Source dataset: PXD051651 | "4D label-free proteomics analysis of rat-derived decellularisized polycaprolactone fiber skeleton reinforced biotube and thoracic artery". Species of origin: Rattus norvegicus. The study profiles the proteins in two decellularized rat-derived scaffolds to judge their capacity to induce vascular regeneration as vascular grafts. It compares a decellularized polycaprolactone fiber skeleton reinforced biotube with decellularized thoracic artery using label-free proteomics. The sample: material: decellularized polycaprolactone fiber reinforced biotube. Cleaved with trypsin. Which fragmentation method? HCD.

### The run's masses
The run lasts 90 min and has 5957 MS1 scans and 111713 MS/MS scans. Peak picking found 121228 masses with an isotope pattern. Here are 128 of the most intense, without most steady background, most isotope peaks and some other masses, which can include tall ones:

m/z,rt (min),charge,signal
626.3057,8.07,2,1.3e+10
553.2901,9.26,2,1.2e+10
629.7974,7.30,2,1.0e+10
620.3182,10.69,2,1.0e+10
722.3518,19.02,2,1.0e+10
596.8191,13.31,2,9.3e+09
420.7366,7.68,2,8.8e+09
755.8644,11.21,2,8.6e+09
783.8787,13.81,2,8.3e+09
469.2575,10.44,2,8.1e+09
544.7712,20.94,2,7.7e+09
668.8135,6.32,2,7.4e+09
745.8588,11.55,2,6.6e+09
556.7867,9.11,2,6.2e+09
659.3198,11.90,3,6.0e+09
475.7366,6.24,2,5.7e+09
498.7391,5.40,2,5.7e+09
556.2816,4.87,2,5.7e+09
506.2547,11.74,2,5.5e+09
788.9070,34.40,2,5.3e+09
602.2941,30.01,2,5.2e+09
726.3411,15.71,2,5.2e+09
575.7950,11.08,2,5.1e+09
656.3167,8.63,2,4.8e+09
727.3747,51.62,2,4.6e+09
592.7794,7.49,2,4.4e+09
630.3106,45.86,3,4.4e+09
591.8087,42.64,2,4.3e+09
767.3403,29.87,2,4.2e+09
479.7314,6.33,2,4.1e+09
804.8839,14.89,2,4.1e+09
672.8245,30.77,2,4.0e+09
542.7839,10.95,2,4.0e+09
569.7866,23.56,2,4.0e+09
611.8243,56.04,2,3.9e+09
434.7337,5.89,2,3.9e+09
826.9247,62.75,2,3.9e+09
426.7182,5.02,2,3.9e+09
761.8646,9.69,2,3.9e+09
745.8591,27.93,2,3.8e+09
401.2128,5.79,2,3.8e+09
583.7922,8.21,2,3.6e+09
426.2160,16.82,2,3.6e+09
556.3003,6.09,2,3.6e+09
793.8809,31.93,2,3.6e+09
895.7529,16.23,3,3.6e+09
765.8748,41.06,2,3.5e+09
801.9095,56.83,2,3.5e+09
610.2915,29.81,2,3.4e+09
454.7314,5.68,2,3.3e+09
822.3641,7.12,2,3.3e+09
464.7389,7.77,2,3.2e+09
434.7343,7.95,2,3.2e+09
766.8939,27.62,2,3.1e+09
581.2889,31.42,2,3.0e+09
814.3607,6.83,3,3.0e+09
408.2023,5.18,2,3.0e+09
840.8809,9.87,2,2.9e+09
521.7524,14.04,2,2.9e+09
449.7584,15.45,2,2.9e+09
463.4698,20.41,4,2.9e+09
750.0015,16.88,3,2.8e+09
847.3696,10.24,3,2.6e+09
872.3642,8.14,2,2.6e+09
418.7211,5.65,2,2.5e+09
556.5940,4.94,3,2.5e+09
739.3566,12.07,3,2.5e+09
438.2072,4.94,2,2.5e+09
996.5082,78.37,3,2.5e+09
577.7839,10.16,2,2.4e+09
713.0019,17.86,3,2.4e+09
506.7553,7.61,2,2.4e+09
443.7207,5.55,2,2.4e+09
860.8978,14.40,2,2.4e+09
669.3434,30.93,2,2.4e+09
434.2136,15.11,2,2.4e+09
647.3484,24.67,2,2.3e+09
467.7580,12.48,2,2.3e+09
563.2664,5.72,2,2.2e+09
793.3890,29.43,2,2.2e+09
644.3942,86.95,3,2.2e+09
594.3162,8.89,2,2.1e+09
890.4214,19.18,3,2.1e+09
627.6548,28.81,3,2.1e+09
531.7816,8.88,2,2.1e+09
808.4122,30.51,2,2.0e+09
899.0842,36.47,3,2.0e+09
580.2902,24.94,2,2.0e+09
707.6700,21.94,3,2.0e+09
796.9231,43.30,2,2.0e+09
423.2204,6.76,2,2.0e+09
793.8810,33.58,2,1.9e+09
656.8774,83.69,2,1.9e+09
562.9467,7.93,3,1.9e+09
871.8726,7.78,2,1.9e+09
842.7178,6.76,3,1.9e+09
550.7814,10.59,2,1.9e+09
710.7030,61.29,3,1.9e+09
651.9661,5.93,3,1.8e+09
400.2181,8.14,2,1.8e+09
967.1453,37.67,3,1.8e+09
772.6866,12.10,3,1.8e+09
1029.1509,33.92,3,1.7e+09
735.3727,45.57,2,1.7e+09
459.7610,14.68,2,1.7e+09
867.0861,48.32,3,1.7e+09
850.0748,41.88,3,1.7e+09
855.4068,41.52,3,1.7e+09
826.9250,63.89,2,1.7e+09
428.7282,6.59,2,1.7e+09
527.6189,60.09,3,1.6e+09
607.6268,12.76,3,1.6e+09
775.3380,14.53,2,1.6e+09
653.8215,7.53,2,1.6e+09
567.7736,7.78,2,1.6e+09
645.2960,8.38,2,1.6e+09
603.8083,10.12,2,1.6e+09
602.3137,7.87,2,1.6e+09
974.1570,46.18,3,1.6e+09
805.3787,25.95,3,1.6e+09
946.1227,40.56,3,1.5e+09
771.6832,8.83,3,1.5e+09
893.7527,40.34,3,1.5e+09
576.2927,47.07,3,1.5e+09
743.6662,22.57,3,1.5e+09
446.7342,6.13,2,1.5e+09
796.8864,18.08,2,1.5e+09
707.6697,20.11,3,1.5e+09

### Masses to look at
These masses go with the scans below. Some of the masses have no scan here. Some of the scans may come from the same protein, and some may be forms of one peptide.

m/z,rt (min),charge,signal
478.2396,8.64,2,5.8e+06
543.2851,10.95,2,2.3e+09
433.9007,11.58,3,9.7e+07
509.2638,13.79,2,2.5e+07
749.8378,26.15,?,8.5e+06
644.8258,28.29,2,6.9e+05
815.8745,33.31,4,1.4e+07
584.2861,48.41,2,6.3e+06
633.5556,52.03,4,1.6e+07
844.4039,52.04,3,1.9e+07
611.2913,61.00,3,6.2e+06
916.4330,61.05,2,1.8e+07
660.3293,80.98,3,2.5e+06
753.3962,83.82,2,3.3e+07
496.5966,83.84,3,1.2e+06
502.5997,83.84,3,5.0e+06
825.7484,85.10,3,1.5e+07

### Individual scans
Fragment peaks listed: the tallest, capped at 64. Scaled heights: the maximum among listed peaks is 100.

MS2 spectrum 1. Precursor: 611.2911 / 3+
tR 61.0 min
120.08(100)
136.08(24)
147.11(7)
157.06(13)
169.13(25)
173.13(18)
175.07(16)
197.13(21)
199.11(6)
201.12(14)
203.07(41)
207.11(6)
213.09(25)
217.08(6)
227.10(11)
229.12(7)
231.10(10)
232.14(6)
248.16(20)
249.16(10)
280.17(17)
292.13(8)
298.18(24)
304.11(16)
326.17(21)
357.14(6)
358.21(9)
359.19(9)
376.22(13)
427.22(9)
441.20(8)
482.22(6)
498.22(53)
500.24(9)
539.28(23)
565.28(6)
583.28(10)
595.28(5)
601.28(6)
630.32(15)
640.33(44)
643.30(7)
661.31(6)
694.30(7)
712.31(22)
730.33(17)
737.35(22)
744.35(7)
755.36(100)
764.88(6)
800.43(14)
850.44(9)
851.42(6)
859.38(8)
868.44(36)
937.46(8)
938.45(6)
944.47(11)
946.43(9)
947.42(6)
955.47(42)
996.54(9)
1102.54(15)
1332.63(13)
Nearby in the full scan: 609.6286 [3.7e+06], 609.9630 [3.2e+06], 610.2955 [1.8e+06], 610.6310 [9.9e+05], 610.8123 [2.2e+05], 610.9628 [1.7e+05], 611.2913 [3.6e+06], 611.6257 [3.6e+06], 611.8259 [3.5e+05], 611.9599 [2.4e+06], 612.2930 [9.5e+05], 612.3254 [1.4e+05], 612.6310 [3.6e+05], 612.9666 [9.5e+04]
Ions assigned:
147.11,y1+
248.16,y2+
376.22,y3+
539.28,y4+
640.33,y5+
755.36,y6+
868.44,y7+
955.47,y8+
1102.54,y9+
1332.63,y11+
764.88,y13++
203.07,b2+
304.11,b3+
500.24,b5+
601.28,b6+
730.33,b7+
358.21,y3-H2O+
359.19,y3-NH3+
737.35,y6-H2O+
850.44,y7-H2O+
851.42,y7-NH3+
937.46,y8-H2O+
938.45,y8-NH3+
482.22,b5-H2O+
712.31,b7-H2O+
859.38,b8-H2O+
175.07,a2+
169.13,internal PV-CO
173.13,internal VT-CO
197.13,internal PV
199.11,internal TP
201.12,internal VT
213.09,internal TE-H2O
217.08,internal DT
229.12,internal LD
231.10,internal TE
280.17,internal TPV-H2O
292.13,internal YQ
298.18,internal TPV
427.22,internal PVTE
120.08,F immonium
136.08,Y immonium
Top hit: SDTPVTEFSLDTYQTK
Est. probability: 99%
Alternative assignments: n/a

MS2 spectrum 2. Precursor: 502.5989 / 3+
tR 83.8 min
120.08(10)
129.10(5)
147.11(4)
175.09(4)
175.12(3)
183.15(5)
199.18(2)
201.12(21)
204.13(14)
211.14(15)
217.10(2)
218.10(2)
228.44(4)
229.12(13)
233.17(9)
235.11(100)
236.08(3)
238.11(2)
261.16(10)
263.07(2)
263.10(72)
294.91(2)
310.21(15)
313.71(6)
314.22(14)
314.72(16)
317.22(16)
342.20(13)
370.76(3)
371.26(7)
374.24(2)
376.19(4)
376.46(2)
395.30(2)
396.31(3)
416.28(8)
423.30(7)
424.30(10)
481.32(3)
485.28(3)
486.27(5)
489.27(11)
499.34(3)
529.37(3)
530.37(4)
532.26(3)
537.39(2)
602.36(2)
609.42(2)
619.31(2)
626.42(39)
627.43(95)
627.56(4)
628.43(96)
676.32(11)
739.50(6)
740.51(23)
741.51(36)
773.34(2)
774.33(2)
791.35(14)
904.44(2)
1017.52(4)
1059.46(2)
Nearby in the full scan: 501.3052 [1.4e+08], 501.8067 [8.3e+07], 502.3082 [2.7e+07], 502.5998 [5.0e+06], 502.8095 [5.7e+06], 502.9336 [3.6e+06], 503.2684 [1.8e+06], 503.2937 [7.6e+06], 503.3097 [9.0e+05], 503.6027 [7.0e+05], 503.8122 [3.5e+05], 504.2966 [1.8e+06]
Ions assigned:
147.11,y1+
204.13,y2+
532.26,y5+
619.31,y6+
676.32,y7+
791.35,y8+
904.44,y9+
1017.52,y10+
229.12,b2+
342.20,b3+
489.27,b4+
602.36,b5+
129.10,y1-H2O+
773.34,y8-H2O+
774.33,y8-NH3+
201.12,a2+
120.08,F immonium
Top hit: DIIFLLDGSDNVGK
Est. probability: 99%
Alternative assignments: n/a
Looks chimeric with: DFLPLVLGK, 2+, precursor 501.31. Ions: b2+ 263.10, y3+ 317.22, b3+ 376.19, y4+ 416.28, y5+ 529.37, y6+ 626.42, y7+ 739.50

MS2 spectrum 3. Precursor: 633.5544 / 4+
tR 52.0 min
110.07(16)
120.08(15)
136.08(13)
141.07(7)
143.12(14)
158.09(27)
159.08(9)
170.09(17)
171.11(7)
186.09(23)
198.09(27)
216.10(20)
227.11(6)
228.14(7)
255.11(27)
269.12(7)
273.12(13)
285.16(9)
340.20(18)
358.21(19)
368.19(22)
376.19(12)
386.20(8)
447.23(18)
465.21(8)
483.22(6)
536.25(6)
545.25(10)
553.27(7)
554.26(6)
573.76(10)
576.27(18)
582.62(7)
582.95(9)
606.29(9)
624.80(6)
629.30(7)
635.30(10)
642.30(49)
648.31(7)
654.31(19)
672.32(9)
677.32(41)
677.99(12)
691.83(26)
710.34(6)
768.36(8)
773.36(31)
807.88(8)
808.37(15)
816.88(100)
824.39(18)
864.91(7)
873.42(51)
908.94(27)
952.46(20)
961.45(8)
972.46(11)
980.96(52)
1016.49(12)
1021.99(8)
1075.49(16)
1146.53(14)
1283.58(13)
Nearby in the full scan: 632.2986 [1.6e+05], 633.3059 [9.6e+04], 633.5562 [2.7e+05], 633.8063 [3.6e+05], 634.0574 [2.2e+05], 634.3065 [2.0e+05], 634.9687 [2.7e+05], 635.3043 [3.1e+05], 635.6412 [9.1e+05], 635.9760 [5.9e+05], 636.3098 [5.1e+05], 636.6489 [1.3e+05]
Ions assigned:
376.19,y4+
447.23,y5+
576.27,y6+
677.32,y7+
824.39,y8+
961.45,y9+
1075.49,y10+
1146.53,y11+
573.76,y11++
1283.58,y12+
642.30,y12++
691.83,y13++
773.36,y14++
816.88,y15++
873.42,y16++
582.62,y16+++
908.94,y17++
606.29,y17+++
952.46,y18++
635.30,y18+++
980.96,y19++
654.31,y19+++
1016.49,y20++
677.99,y20+++
216.10,b3+
273.12,b4+
386.20,b5+
158.09,y1-NH3+
807.88,y15-H2O++
808.37,y15-NH3++
864.91,y16-NH3++
972.46,y19-NH3++
198.09,b3-H2O+
255.11,b4-H2O+
368.19,b5-H2O+
483.22,b6-NH3+
553.27,b7-H2O+
554.26,b7-NH3+
768.36,b10-H2O+
358.21,a5+
629.30,prec-NH3++++
141.07,internal GT-H2O
143.12,internal GL-CO
159.08,internal GT
171.11,internal GL
186.09,internal NA
228.14,internal LN
285.16,internal GLN
110.07,H immonium
120.08,F immonium
136.08,Y immonium
582.95,y16+++ M+1
Top hit: GGTGLNAGSALSYVHANHFTEAGGSR
Est. probability: 99%
Alternative assignments: n/a

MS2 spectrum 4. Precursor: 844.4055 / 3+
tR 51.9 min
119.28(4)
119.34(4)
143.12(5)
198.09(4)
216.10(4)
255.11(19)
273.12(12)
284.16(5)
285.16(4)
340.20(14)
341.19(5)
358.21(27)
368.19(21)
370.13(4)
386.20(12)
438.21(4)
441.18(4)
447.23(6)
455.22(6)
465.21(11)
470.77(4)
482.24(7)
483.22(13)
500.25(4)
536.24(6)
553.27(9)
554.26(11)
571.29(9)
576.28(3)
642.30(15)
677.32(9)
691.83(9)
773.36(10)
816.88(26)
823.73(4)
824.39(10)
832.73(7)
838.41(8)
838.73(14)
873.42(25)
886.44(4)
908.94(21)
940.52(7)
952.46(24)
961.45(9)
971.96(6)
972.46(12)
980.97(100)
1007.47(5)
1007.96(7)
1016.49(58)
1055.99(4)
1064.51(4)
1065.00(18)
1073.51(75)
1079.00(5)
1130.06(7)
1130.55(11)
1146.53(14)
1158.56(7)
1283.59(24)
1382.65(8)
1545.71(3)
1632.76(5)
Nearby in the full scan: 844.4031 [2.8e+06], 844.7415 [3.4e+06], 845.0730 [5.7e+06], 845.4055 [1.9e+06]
Same neutral mass as scan 3, at another charge and at about the same time. The peaks in common include that scan's y13++, y14++, y15++, y16++, y17++, y18++, y19++ and y20++.
Ions assigned:
447.23,y5+
576.28,y6+
677.32,y7+
824.39,y8+
961.45,y9+
1146.53,y11+
1283.59,y12+
642.30,y12++
1382.65,y13+
691.83,y13++
1545.71,y14+
773.36,y14++
1632.76,y15+
816.88,y15++
873.42,y16++
908.94,y17++
952.46,y18++
980.97,y19++
1016.49,y20++
1073.51,y21++
1130.06,y22++
1158.56,y23++
216.10,b3+
273.12,b4+
386.20,b5+
500.25,b6+
571.29,b7+
971.96,y19-H2O++
972.46,y19-NH3++
1007.47,y20-H2O++
1007.96,y20-NH3++
1064.51,y21-H2O++
1065.00,y21-NH3++
198.09,b3-H2O+
255.11,b4-H2O+
368.19,b5-H2O+
482.24,b6-H2O+
483.22,b6-NH3+
553.27,b7-H2O+
554.26,b7-NH3+
358.21,a5+
838.41,prec-H2O+++
838.73,prec-NH3+++
285.16,internal GLN
Top hit: GGTGLNAGSALSYVHANHFTEAGGSR
Est. probability: 99%
Alternative assignments: n/a

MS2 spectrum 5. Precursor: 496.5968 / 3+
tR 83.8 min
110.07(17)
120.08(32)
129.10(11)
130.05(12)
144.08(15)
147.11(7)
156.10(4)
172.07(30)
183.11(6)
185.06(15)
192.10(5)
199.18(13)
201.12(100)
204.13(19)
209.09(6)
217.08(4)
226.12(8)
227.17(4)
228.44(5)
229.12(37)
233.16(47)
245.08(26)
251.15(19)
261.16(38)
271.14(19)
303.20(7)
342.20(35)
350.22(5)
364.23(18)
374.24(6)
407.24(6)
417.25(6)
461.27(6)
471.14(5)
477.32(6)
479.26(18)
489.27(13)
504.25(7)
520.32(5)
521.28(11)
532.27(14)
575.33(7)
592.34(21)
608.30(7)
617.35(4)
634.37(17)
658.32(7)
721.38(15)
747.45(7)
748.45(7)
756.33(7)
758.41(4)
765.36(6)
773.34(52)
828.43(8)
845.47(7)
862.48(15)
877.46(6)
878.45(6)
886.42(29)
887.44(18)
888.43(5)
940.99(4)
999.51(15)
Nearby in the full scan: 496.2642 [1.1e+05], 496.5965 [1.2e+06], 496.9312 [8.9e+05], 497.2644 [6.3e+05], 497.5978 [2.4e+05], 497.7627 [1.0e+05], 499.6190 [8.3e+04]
Compared with scan 2, the neutral mass is about 18.01 Da lighter. The peaks in common include scan 2's b2+, b3+, b4+, y1+, y2+ and y5+. Shifted by that mass: that scan's y7+ to 658.32, y8+ to 773.34, y9+ to 886.42, y10+ to 999.51.
Ions assigned:
147.11,y1+
204.13,y2+
303.20,y3+
417.25,y4+
532.27,y5+
658.32,y7+
773.34,y8+
886.42,y9+
999.51,y10+
229.12,b2+
342.20,b3+
489.27,b4+
129.10,y1-H2O+
201.12,a2+
461.27,a4+
185.06,internal S(-18.01)D
199.18,internal II-CO
227.17,internal II
233.16,internal IF-CO
261.16,internal IF
271.14,internal NVG
374.24,internal IIF
120.08,F immonium
Top hit: DIIFLLDGS(-18.01)DNVGK
Est. probability: 70%
Alternative assignments: DIIFLLD(-18.01)GSDNVGK (confidence 15%)
Same sequence; the site is what is uncertain.

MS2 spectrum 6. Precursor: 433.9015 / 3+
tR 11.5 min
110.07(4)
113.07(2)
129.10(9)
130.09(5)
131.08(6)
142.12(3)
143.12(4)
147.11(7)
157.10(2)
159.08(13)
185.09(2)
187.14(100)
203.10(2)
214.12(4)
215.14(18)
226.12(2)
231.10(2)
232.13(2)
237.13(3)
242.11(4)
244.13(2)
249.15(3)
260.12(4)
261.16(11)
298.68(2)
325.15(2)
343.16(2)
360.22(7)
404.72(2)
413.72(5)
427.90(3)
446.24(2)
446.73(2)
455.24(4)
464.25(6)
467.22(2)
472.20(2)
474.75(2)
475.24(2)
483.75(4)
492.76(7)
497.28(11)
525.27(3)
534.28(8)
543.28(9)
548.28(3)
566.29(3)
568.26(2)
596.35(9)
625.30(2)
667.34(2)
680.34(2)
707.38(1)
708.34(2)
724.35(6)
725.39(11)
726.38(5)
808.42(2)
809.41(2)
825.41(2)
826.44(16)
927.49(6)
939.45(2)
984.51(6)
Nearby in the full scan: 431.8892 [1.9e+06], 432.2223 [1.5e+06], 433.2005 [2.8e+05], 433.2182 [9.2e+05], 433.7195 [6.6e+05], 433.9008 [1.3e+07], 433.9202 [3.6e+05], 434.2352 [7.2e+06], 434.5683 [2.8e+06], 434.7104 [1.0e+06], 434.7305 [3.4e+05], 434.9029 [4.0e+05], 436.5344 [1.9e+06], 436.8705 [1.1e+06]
Ions assigned:
147.11,y1+
261.16,y2+
131.08,y2++
360.22,y3+
497.28,y4+
249.15,y4++
596.35,y5+
298.68,y5++
725.39,y6+
826.44,y7+
413.72,y7++
927.49,y8+
464.25,y8++
984.51,y9+
492.76,y9++
543.28,y10++
215.14,b2+
129.10,y1-H2O+
130.09,y1-NH3+
244.13,y2-NH3+
707.38,y6-H2O+
809.41,y7-NH3+
404.72,y7-H2O++
455.24,y8-H2O++
483.75,y9-H2O++
534.28,y10-H2O++
187.14,a2+
427.90,prec-H2O+++
159.08,internal TG
185.09,internal TT-H2O
203.10,internal TT
214.12,internal VN
231.10,internal TE
237.13,internal VH
242.11,internal TGT-H2O
260.12,internal TGT
467.22,internal TEVH
110.07,H immonium
Top hit: TLTGTTEVHVNK
Est. probability: 99%
Alternative assignments: n/a

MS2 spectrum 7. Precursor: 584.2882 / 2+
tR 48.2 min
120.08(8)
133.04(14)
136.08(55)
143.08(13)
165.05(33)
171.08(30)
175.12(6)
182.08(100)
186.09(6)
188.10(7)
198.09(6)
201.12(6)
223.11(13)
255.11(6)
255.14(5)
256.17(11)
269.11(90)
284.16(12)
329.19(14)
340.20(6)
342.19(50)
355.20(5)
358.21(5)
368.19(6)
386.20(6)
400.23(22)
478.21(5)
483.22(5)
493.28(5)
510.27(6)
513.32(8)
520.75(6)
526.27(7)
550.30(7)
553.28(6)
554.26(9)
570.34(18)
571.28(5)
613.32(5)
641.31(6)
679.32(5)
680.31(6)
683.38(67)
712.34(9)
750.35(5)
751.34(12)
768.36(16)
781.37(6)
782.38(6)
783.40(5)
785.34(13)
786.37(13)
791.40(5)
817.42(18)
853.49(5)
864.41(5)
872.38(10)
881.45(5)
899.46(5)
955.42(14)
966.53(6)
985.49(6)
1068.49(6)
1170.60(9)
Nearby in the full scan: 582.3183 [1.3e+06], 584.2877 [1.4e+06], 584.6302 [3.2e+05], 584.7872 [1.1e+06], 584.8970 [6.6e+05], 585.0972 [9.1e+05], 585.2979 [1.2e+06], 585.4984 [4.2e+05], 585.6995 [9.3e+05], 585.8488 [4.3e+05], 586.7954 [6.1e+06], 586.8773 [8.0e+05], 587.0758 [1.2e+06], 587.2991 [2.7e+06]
Against scan 4, the neutral mass is about 1363.63 Da lighter. The peaks in common include that scan's b5+ and b7+. Moved by the same mass: scan 4's y14+ to 182.08 (y1+ here).
Ions assigned:
182.08,y1+
269.11,y2+
782.38,y8+
386.20,b5+
571.28,b7+
786.37,b10+
899.46,b11+
198.09,b3-H2O+
255.11,b4-H2O+
368.19,b5-H2O+
483.22,b6-NH3+
553.28,b7-H2O+
554.26,b7-NH3+
768.36,b10-H2O+
881.45,b11-H2O+
188.10,a3+
358.21,a5+
136.08,Y immonium
Top hit: GGTGLNAGSALSY
Est. probability: 85%
Alternative assignments: n/a

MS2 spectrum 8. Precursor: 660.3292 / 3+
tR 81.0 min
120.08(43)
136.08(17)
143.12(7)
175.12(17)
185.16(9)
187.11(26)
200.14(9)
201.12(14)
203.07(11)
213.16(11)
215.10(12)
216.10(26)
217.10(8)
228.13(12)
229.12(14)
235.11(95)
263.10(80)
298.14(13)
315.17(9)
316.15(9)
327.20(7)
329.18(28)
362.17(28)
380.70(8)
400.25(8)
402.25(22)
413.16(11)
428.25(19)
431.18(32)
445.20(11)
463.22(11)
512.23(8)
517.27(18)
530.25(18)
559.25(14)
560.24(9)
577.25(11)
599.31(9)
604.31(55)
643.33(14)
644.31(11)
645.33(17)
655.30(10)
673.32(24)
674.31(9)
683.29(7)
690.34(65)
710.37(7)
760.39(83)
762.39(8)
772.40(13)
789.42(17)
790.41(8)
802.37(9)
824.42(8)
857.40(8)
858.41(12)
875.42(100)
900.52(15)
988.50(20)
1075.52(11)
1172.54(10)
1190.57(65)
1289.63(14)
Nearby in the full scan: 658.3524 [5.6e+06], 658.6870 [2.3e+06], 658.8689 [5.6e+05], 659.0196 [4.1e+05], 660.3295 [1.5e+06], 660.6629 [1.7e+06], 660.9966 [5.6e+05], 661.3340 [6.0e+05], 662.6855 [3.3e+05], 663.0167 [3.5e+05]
Ions assigned:
175.12,y1+
402.25,y3+
517.27,y4+
604.31,y5+
760.39,y7+
380.70,y7++
875.42,y8+
988.50,y9+
1190.57,y11+
1289.63,y12+
645.33,y12++
263.10,b2+
362.17,b3+
463.22,b4+
690.34,b6+
789.42,b7+
857.40,y8-H2O+
1172.54,y11-H2O+
445.20,b4-H2O+
559.25,b5-H2O+
560.24,b5-NH3+
673.32,b6-NH3+
772.40,b7-NH3+
235.11,a2+
185.16,internal LV-CO
187.11,internal VN(+0.98)-CO
200.14,internal NL-CO
201.12,internal VT
203.07,internal N(+0.98)S
213.16,internal LV
215.10,internal VN(+0.98)
216.10,internal TN
228.13,internal NL
229.12,internal LD
298.14,internal N(+0.98)SL-H2O
315.17,internal VTN
316.15,internal N(+0.98)SL
327.20,internal NLV
329.18,internal TNL
428.25,internal VTNL
431.18,internal N(+0.98)SLD
120.08,F immonium
Top hit: DFVTNLVN(+0.98)SLDVGSDNIR
Est. probability: 95%
Alternative assignments: n/a

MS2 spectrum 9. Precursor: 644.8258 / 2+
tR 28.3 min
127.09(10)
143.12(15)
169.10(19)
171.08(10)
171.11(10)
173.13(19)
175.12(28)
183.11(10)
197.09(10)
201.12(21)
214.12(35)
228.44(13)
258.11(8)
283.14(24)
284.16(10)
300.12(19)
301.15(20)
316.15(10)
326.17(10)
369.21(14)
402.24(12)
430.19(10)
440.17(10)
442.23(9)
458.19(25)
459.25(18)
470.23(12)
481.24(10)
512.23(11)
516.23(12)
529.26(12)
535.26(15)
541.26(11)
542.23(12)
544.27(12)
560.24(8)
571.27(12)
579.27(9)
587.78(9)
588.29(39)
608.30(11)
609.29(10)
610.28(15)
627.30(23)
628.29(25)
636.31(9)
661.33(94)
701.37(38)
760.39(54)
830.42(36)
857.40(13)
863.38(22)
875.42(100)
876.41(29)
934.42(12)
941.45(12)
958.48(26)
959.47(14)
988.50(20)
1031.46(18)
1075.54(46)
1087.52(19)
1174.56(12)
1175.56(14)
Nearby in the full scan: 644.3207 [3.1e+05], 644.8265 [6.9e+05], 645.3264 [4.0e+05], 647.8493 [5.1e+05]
Compared with scan 8, this peptide measures about 690.33 Da lighter. Recurring here: scan 8's y1+, y3+, y7+, y8+ and y9+.
Ions assigned:
175.12,y1+
402.24,y3+
661.33,y6+
760.39,y7+
875.42,y8+
988.50,y9+
1075.54,y10+
214.12,b2+
301.15,b3+
529.26,b5+
857.40,y8-H2O+
197.09,b2-NH3+
283.14,b3-H2O+
512.23,b5-NH3+
636.31,prec-NH3++
430.19,internal NSLD
Top hit: VNSLDVGSDNIR
Est. probability: 99%
Alternative assignments: n/a

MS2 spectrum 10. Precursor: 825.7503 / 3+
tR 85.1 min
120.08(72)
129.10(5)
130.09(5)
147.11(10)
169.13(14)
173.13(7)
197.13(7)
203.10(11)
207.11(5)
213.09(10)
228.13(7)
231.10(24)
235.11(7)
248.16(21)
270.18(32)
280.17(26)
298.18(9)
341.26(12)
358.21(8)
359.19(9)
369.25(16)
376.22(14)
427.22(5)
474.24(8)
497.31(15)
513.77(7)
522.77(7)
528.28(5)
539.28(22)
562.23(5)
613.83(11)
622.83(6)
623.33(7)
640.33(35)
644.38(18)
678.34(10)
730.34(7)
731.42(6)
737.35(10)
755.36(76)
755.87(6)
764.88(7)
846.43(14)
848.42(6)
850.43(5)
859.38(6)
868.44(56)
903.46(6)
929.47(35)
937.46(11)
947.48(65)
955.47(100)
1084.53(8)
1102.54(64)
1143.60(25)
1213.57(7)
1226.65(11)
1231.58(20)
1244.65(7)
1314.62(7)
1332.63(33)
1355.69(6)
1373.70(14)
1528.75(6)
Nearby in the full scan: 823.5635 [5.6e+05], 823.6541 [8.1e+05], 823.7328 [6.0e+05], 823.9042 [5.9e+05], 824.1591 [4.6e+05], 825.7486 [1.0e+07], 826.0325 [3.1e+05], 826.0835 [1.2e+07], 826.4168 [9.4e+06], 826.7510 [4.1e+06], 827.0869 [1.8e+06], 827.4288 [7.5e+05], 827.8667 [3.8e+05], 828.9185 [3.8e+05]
Against scan 1, this peptide measures about 643.38 Da heavier. Shared peaks include scan 1's y4+, y5+, y6+, y7+, y8+, y9+, y11+ and y13++. Shifted by that mass: that scan's b2+ to 846.43 (b8+ here), b3+ to 947.48 (b9+ here), b5+ to 1143.60 (b11+ here), b6+ to 1244.65 (b12+ here), b7+ to 1373.70 (b13+ here).
Ions assigned:
147.11,y1+
248.16,y2+
376.22,y3+
539.28,y4+
640.33,y5+
755.36,y6+
868.44,y7+
955.47,y8+
1102.54,y9+
1231.58,y10+
1332.63,y11+
1528.75,y13+
764.88,y13++
270.18,b3+
369.25,b4+
497.31,b5+
644.38,b6+
846.43,b8+
947.48,b9+
1143.60,b11+
1244.65,b12+
1373.70,b13+
130.09,y1-NH3+
358.21,y3-H2O+
359.19,y3-NH3+
737.35,y6-H2O+
850.43,y7-H2O+
937.46,y8-H2O+
1084.53,y9-H2O+
1213.57,y10-H2O+
1314.62,y11-H2O+
755.87,y13-H2O++
929.47,b9-H2O+
1226.65,b12-H2O+
1355.69,b13-H2O+
129.10,a2+
341.26,a4+
169.13,internal PV-CO
197.13,internal PV
203.10,internal TE-CO
207.11,internal FS-CO
213.09,internal TE-H2O
228.13,internal VQ
231.10,internal TE
235.11,internal FS
280.17,internal TPV-H2O
298.18,internal TPV
427.22,internal PVTE
120.08,F immonium
Top hit: VGLVQFSDTPVTEFSLDTYQTK
Est. probability: 99%
Alternative assignments: n/a

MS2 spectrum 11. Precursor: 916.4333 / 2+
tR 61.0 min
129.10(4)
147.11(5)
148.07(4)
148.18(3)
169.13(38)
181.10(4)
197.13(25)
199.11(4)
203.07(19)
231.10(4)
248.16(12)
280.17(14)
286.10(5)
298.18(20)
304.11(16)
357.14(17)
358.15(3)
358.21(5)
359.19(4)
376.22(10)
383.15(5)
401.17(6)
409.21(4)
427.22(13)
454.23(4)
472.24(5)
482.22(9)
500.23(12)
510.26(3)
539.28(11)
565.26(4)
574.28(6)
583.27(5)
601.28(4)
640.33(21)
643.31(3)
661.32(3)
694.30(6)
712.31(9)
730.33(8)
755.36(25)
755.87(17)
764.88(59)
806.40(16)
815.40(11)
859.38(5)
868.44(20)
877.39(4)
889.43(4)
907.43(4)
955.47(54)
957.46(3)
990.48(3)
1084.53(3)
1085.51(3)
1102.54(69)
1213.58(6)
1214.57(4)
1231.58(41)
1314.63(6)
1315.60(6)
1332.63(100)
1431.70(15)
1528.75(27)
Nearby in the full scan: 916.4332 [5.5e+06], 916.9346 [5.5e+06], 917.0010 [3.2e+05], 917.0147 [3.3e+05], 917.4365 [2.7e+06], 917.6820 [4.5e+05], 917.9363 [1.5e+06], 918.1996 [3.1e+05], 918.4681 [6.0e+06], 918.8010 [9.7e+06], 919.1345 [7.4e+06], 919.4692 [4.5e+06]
Same neutral mass as scan 1, at another charge and at about the same time. Recurring here: that scan's y4+, y5+, y6+, y7+, y8+, y9+, y11+ and y13++.
Ions assigned:
147.11,y1+
248.16,y2+
376.22,y3+
539.28,y4+
640.33,y5+
755.36,y6+
868.44,y7+
955.47,y8+
1102.54,y9+
1231.58,y10+
1332.63,y11+
1431.70,y12+
1528.75,y13+
764.88,y13++
815.40,y14++
203.07,b2+
304.11,b3+
401.17,b4+
500.23,b5+
601.28,b6+
730.33,b7+
877.39,b8+
129.10,y1-H2O+
358.21,y3-H2O+
359.19,y3-NH3+
1084.53,y9-H2O+
1085.51,y9-NH3+
1213.58,y10-H2O+
1314.63,y11-H2O+
1315.60,y11-NH3+
755.87,y13-H2O++
806.40,y14-H2O++
286.10,b3-H2O+
482.22,b5-H2O+
583.27,b6-H2O+
712.31,b7-H2O+
859.38,b8-H2O+
472.24,a5+
907.43,prec-H2O++
169.13,internal PV-CO
181.10,internal TP-H2O
197.13,internal PV
199.11,internal TP
231.10,internal TE
280.17,internal TPV-H2O
298.18,internal TPV
427.22,internal PVTE
574.28,internal PVTEF
661.32,internal PVTEFS
Top hit: SDTPVTEFSLDTYQTK
Est. probability: 99%
Alternative assignments: n/a

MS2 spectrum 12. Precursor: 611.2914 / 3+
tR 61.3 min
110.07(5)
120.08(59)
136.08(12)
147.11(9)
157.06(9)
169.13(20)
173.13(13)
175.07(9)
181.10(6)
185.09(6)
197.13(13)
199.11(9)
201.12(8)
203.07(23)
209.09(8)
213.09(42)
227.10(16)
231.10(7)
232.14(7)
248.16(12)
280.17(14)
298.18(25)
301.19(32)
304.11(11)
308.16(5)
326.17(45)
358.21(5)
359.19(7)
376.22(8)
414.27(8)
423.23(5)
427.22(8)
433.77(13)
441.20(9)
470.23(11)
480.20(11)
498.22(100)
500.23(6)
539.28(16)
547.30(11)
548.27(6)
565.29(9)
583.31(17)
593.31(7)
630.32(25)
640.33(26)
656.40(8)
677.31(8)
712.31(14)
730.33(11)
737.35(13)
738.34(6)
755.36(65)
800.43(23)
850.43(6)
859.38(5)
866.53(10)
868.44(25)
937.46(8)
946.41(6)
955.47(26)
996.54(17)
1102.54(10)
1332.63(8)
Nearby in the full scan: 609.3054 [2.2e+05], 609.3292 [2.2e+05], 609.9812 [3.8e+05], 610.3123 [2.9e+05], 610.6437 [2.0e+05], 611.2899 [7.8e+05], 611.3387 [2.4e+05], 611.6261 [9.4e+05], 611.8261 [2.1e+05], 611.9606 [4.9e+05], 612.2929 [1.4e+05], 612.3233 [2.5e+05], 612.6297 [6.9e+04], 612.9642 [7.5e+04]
Same neutral mass as scan 11, at another charge and at about the same time. Shared peaks include scan 11's y3+, y4+, y5+, y6+, y7+, y8+, y9+ and y11+.
Ions assigned:
147.11,y1+
248.16,y2+
376.22,y3+
539.28,y4+
640.33,y5+
755.36,y6+
868.44,y7+
955.47,y8+
1102.54,y9+
1332.63,y11+
203.07,b2+
304.11,b3+
500.23,b5+
730.33,b7+
358.21,y3-H2O+
359.19,y3-NH3+
737.35,y6-H2O+
738.34,y6-NH3+
850.43,y7-H2O+
937.46,y8-H2O+
712.31,b7-H2O+
859.38,b8-H2O+
946.41,b9-H2O+
175.07,a2+
169.13,internal PV-CO
173.13,internal VT-CO
181.10,internal TP-H2O
197.13,internal PV
199.11,internal TP
201.12,internal VT
213.09,internal TE-H2O
231.10,internal TE
280.17,internal TPV-H2O
298.18,internal TPV
427.22,internal PVTE
120.08,F immonium
136.08,Y immonium
Top hit: SDTPVTEFSLDTYQTK
Est. probability: 99%
Alternative assignments: n/a

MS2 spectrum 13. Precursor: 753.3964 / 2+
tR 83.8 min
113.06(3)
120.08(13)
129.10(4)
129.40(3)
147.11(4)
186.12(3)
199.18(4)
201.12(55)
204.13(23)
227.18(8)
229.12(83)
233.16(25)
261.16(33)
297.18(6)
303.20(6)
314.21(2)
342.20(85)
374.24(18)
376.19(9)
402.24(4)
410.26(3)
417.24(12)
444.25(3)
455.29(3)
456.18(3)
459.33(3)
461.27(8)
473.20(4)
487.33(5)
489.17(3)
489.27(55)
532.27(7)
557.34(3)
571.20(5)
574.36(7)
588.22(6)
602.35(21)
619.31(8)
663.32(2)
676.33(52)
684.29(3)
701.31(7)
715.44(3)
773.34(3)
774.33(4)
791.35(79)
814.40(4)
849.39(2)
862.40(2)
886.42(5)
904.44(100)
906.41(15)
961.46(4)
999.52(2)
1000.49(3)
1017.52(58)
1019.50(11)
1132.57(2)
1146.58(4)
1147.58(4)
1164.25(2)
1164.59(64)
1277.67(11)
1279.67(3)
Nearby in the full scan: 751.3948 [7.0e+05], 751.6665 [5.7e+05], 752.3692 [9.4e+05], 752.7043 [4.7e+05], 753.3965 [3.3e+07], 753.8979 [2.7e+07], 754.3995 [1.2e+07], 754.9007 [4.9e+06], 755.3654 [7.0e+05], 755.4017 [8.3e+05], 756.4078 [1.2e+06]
The same neutral mass as scan 2, at another charge and at about the same time. Shared peaks include scan 2's y1+, y2+, y5+, y6+, y7+, y8+, y9+ and y10+.
Ions assigned:
147.11,y1+
204.13,y2+
303.20,y3+
417.24,y4+
532.27,y5+
619.31,y6+
676.33,y7+
791.35,y8+
904.44,y9+
1017.52,y10+
1164.59,y11+
1277.67,y12+
229.12,b2+
342.20,b3+
489.27,b4+
602.35,b5+
715.44,b6+
129.10,y1-H2O+
186.12,y2-H2O+
773.34,y8-H2O+
774.33,y8-NH3+
886.42,y9-H2O+
999.52,y10-H2O+
1000.49,y10-NH3+
1146.58,y11-H2O+
201.12,a2+
314.21,a3+
461.27,a4+
574.36,a5+
199.18,internal II-CO
227.18,internal II
233.16,internal IF-CO
261.16,internal IF
374.24,internal IIF
487.33,internal IIFL
120.08,F immonium
1147.58,y11-H2O+ M+1
Top hit: DIIFLLDGSDNVGK
Est. probability: 99%
Alternative assignments: n/a

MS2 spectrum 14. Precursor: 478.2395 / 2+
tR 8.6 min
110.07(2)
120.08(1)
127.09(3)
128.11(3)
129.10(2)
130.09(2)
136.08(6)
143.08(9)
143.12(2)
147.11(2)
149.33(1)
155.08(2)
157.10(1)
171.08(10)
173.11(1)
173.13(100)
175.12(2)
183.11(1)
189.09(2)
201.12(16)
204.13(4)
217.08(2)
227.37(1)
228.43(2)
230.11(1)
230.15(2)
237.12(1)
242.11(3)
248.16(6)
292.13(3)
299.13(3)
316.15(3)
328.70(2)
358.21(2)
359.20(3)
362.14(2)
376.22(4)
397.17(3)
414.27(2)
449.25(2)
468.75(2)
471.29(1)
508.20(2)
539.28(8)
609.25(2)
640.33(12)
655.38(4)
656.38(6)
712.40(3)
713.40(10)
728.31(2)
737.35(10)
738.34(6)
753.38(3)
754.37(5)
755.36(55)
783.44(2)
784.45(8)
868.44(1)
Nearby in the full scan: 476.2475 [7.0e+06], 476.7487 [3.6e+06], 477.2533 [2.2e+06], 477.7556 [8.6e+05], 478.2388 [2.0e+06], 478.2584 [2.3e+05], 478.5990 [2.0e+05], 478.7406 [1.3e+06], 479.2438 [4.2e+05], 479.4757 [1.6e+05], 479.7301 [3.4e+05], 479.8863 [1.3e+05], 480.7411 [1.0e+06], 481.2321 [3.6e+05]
Against scan 1, the neutral mass is about 876.39 Da lighter. Recurring here: that scan's y1+, y2+, y3+, y4+, y5+, y6+ and y7+.
Ions assigned:
147.11,y1+
248.16,y2+
376.22,y3+
539.28,y4+
640.33,y5+
755.36,y6+
868.44,y7+
201.12,b2+
316.15,b3+
129.10,y1-H2O+
130.09,y1-NH3+
230.15,y2-H2O+
358.21,y3-H2O+
359.20,y3-NH3+
737.35,y6-H2O+
738.34,y6-NH3+
183.11,b2-H2O+
173.13,a2+
189.09,internal DT-CO
217.08,internal DT
230.11,internal QT
292.13,internal YQ
508.20,internal DTYQ
136.08,Y immonium
Top hit: SLDTYQTK
Est. probability: 99%
Alternative assignments: n/a

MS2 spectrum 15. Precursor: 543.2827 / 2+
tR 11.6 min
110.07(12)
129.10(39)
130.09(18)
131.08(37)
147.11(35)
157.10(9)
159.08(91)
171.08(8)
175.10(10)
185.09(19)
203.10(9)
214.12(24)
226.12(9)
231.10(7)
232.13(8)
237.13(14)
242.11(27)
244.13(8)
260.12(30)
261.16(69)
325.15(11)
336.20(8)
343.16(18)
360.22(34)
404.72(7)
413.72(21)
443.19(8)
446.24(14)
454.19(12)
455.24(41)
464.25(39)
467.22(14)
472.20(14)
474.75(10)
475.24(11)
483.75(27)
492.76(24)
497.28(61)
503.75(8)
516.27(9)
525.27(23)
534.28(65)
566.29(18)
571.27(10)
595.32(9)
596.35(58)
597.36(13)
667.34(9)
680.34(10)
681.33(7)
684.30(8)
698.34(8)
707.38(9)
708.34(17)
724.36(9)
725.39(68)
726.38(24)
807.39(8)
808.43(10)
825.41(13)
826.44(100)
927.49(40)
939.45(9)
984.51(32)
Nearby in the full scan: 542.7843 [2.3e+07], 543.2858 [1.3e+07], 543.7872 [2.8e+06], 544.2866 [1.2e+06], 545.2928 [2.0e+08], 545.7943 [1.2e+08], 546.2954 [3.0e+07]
Relative to scan 6, the neutral mass is about 214.13 Da lighter. Recurring here: scan 6's y5+, y6+, y7+, y7++, y8+, y8++, y9+ and y9++.
Ions assigned:
147.11,y1+
261.16,y2+
360.22,y3+
497.28,y4+
596.35,y5+
725.39,y6+
826.44,y7+
413.72,y7++
927.49,y8+
464.25,y8++
984.51,y9+
492.76,y9++
159.08,b2+
260.12,b3+
825.41,b8+
939.45,b9+
129.10,y1-H2O+
130.09,y1-NH3+
244.13,y2-NH3+
707.38,y6-H2O+
808.43,y7-H2O+
404.72,y7-H2O++
455.24,y8-H2O++
483.75,y9-H2O++
242.11,b3-H2O+
343.16,b4-H2O+
472.20,b5-H2O+
571.27,b6-H2O+
807.39,b8-H2O+
131.08,a2+
232.13,a3+
534.28,prec-H2O++
185.09,internal TT-H2O
203.10,internal TT
214.12,internal VN
231.10,internal TE
237.13,internal VH
336.20,internal VHV
467.22,internal TEVH
110.07,H immonium
Top hit: TGTTEVHVNK
Est. probability: 99%
Alternative assignments: n/a

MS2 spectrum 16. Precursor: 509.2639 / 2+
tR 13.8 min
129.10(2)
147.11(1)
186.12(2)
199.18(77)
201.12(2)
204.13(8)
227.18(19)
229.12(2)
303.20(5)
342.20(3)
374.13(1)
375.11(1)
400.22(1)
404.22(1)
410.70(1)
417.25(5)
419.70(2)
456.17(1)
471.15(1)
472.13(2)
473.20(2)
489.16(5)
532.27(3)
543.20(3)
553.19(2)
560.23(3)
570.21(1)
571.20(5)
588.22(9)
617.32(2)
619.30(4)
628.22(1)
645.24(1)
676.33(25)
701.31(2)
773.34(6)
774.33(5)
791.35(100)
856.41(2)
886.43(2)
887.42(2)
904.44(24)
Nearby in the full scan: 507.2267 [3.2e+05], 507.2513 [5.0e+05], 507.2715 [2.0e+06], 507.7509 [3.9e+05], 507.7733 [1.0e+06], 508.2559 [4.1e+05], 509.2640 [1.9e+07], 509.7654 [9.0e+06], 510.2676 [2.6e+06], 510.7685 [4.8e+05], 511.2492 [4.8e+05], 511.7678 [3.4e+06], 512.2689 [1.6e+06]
Compared with scan 2, the neutral mass is about 488.26 Da lighter. The peaks in common include that scan's y1+, y2+, y5+, y6+, y7+, y8+ and y9+.
Ions assigned:
147.11,y1+
204.13,y2+
303.20,y3+
417.25,y4+
532.27,y5+
619.30,y6+
676.33,y7+
791.35,y8+
904.44,y9+
227.18,b2+
342.20,b3+
129.10,y1-H2O+
186.12,y2-H2O+
400.22,y4-NH3+
773.34,y8-H2O+
774.33,y8-NH3+
886.43,y9-H2O+
887.42,y9-NH3+
199.18,a2+
201.12,internal LD-CO
229.12,internal LD
374.13,internal GSDN
375.11,internal DGSD
Top hit: LLDGSDNVGK
Est. probability: 99%
Alternative assignments: n/a

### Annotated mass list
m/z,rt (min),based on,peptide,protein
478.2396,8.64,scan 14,SLDTYQTK,Col6a3
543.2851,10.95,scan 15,TGTTEVHVNK,Col6a3
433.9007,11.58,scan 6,TLTGTTEVHVNK,Col6a3
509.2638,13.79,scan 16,LLDGSDNVGK,Col6a3
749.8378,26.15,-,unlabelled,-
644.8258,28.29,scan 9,VNSLDVGSDNIR,Col6a3
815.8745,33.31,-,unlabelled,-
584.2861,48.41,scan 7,GGTGLNAGSALSY,Col6a3
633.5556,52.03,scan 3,GGTGLNAGSALSYVHANHFTEAGGSR,Col6a3
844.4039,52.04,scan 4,GGTGLNAGSALSYVHANHFTEAGGSR,Col6a3
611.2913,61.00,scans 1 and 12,SDTPVTEFSLDTYQTK,Col6a3
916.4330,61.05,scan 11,SDTPVTEFSLDTYQTK,Col6a3
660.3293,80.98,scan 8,DFVTNLVN(+0.98)SLDVGSDNIR,Col6a3
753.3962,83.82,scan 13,DIIFLLDGSDNVGK,Col6a3
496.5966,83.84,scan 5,DIIFLLDGS(-18.01)DNVGK (site uncertain),Col6a3
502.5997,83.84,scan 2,DIIFLLDGSDNVGK,Col6a3
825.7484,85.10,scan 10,VGLVQFSDTPVTEFSLDTYQTK,Col6a3

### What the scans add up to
- Scans 1, 2, 3, 4, 5, 6, 7, 8, 9, 10, 11, 12, 13, 14, 15 and 16: 11 peptides of Collagen alpha-3(VI) chain (Col6a3, A0A8I6AHL9). These scans cover residues 626-637, 639-652, 660-699 and 713-738 of its 3316 residues.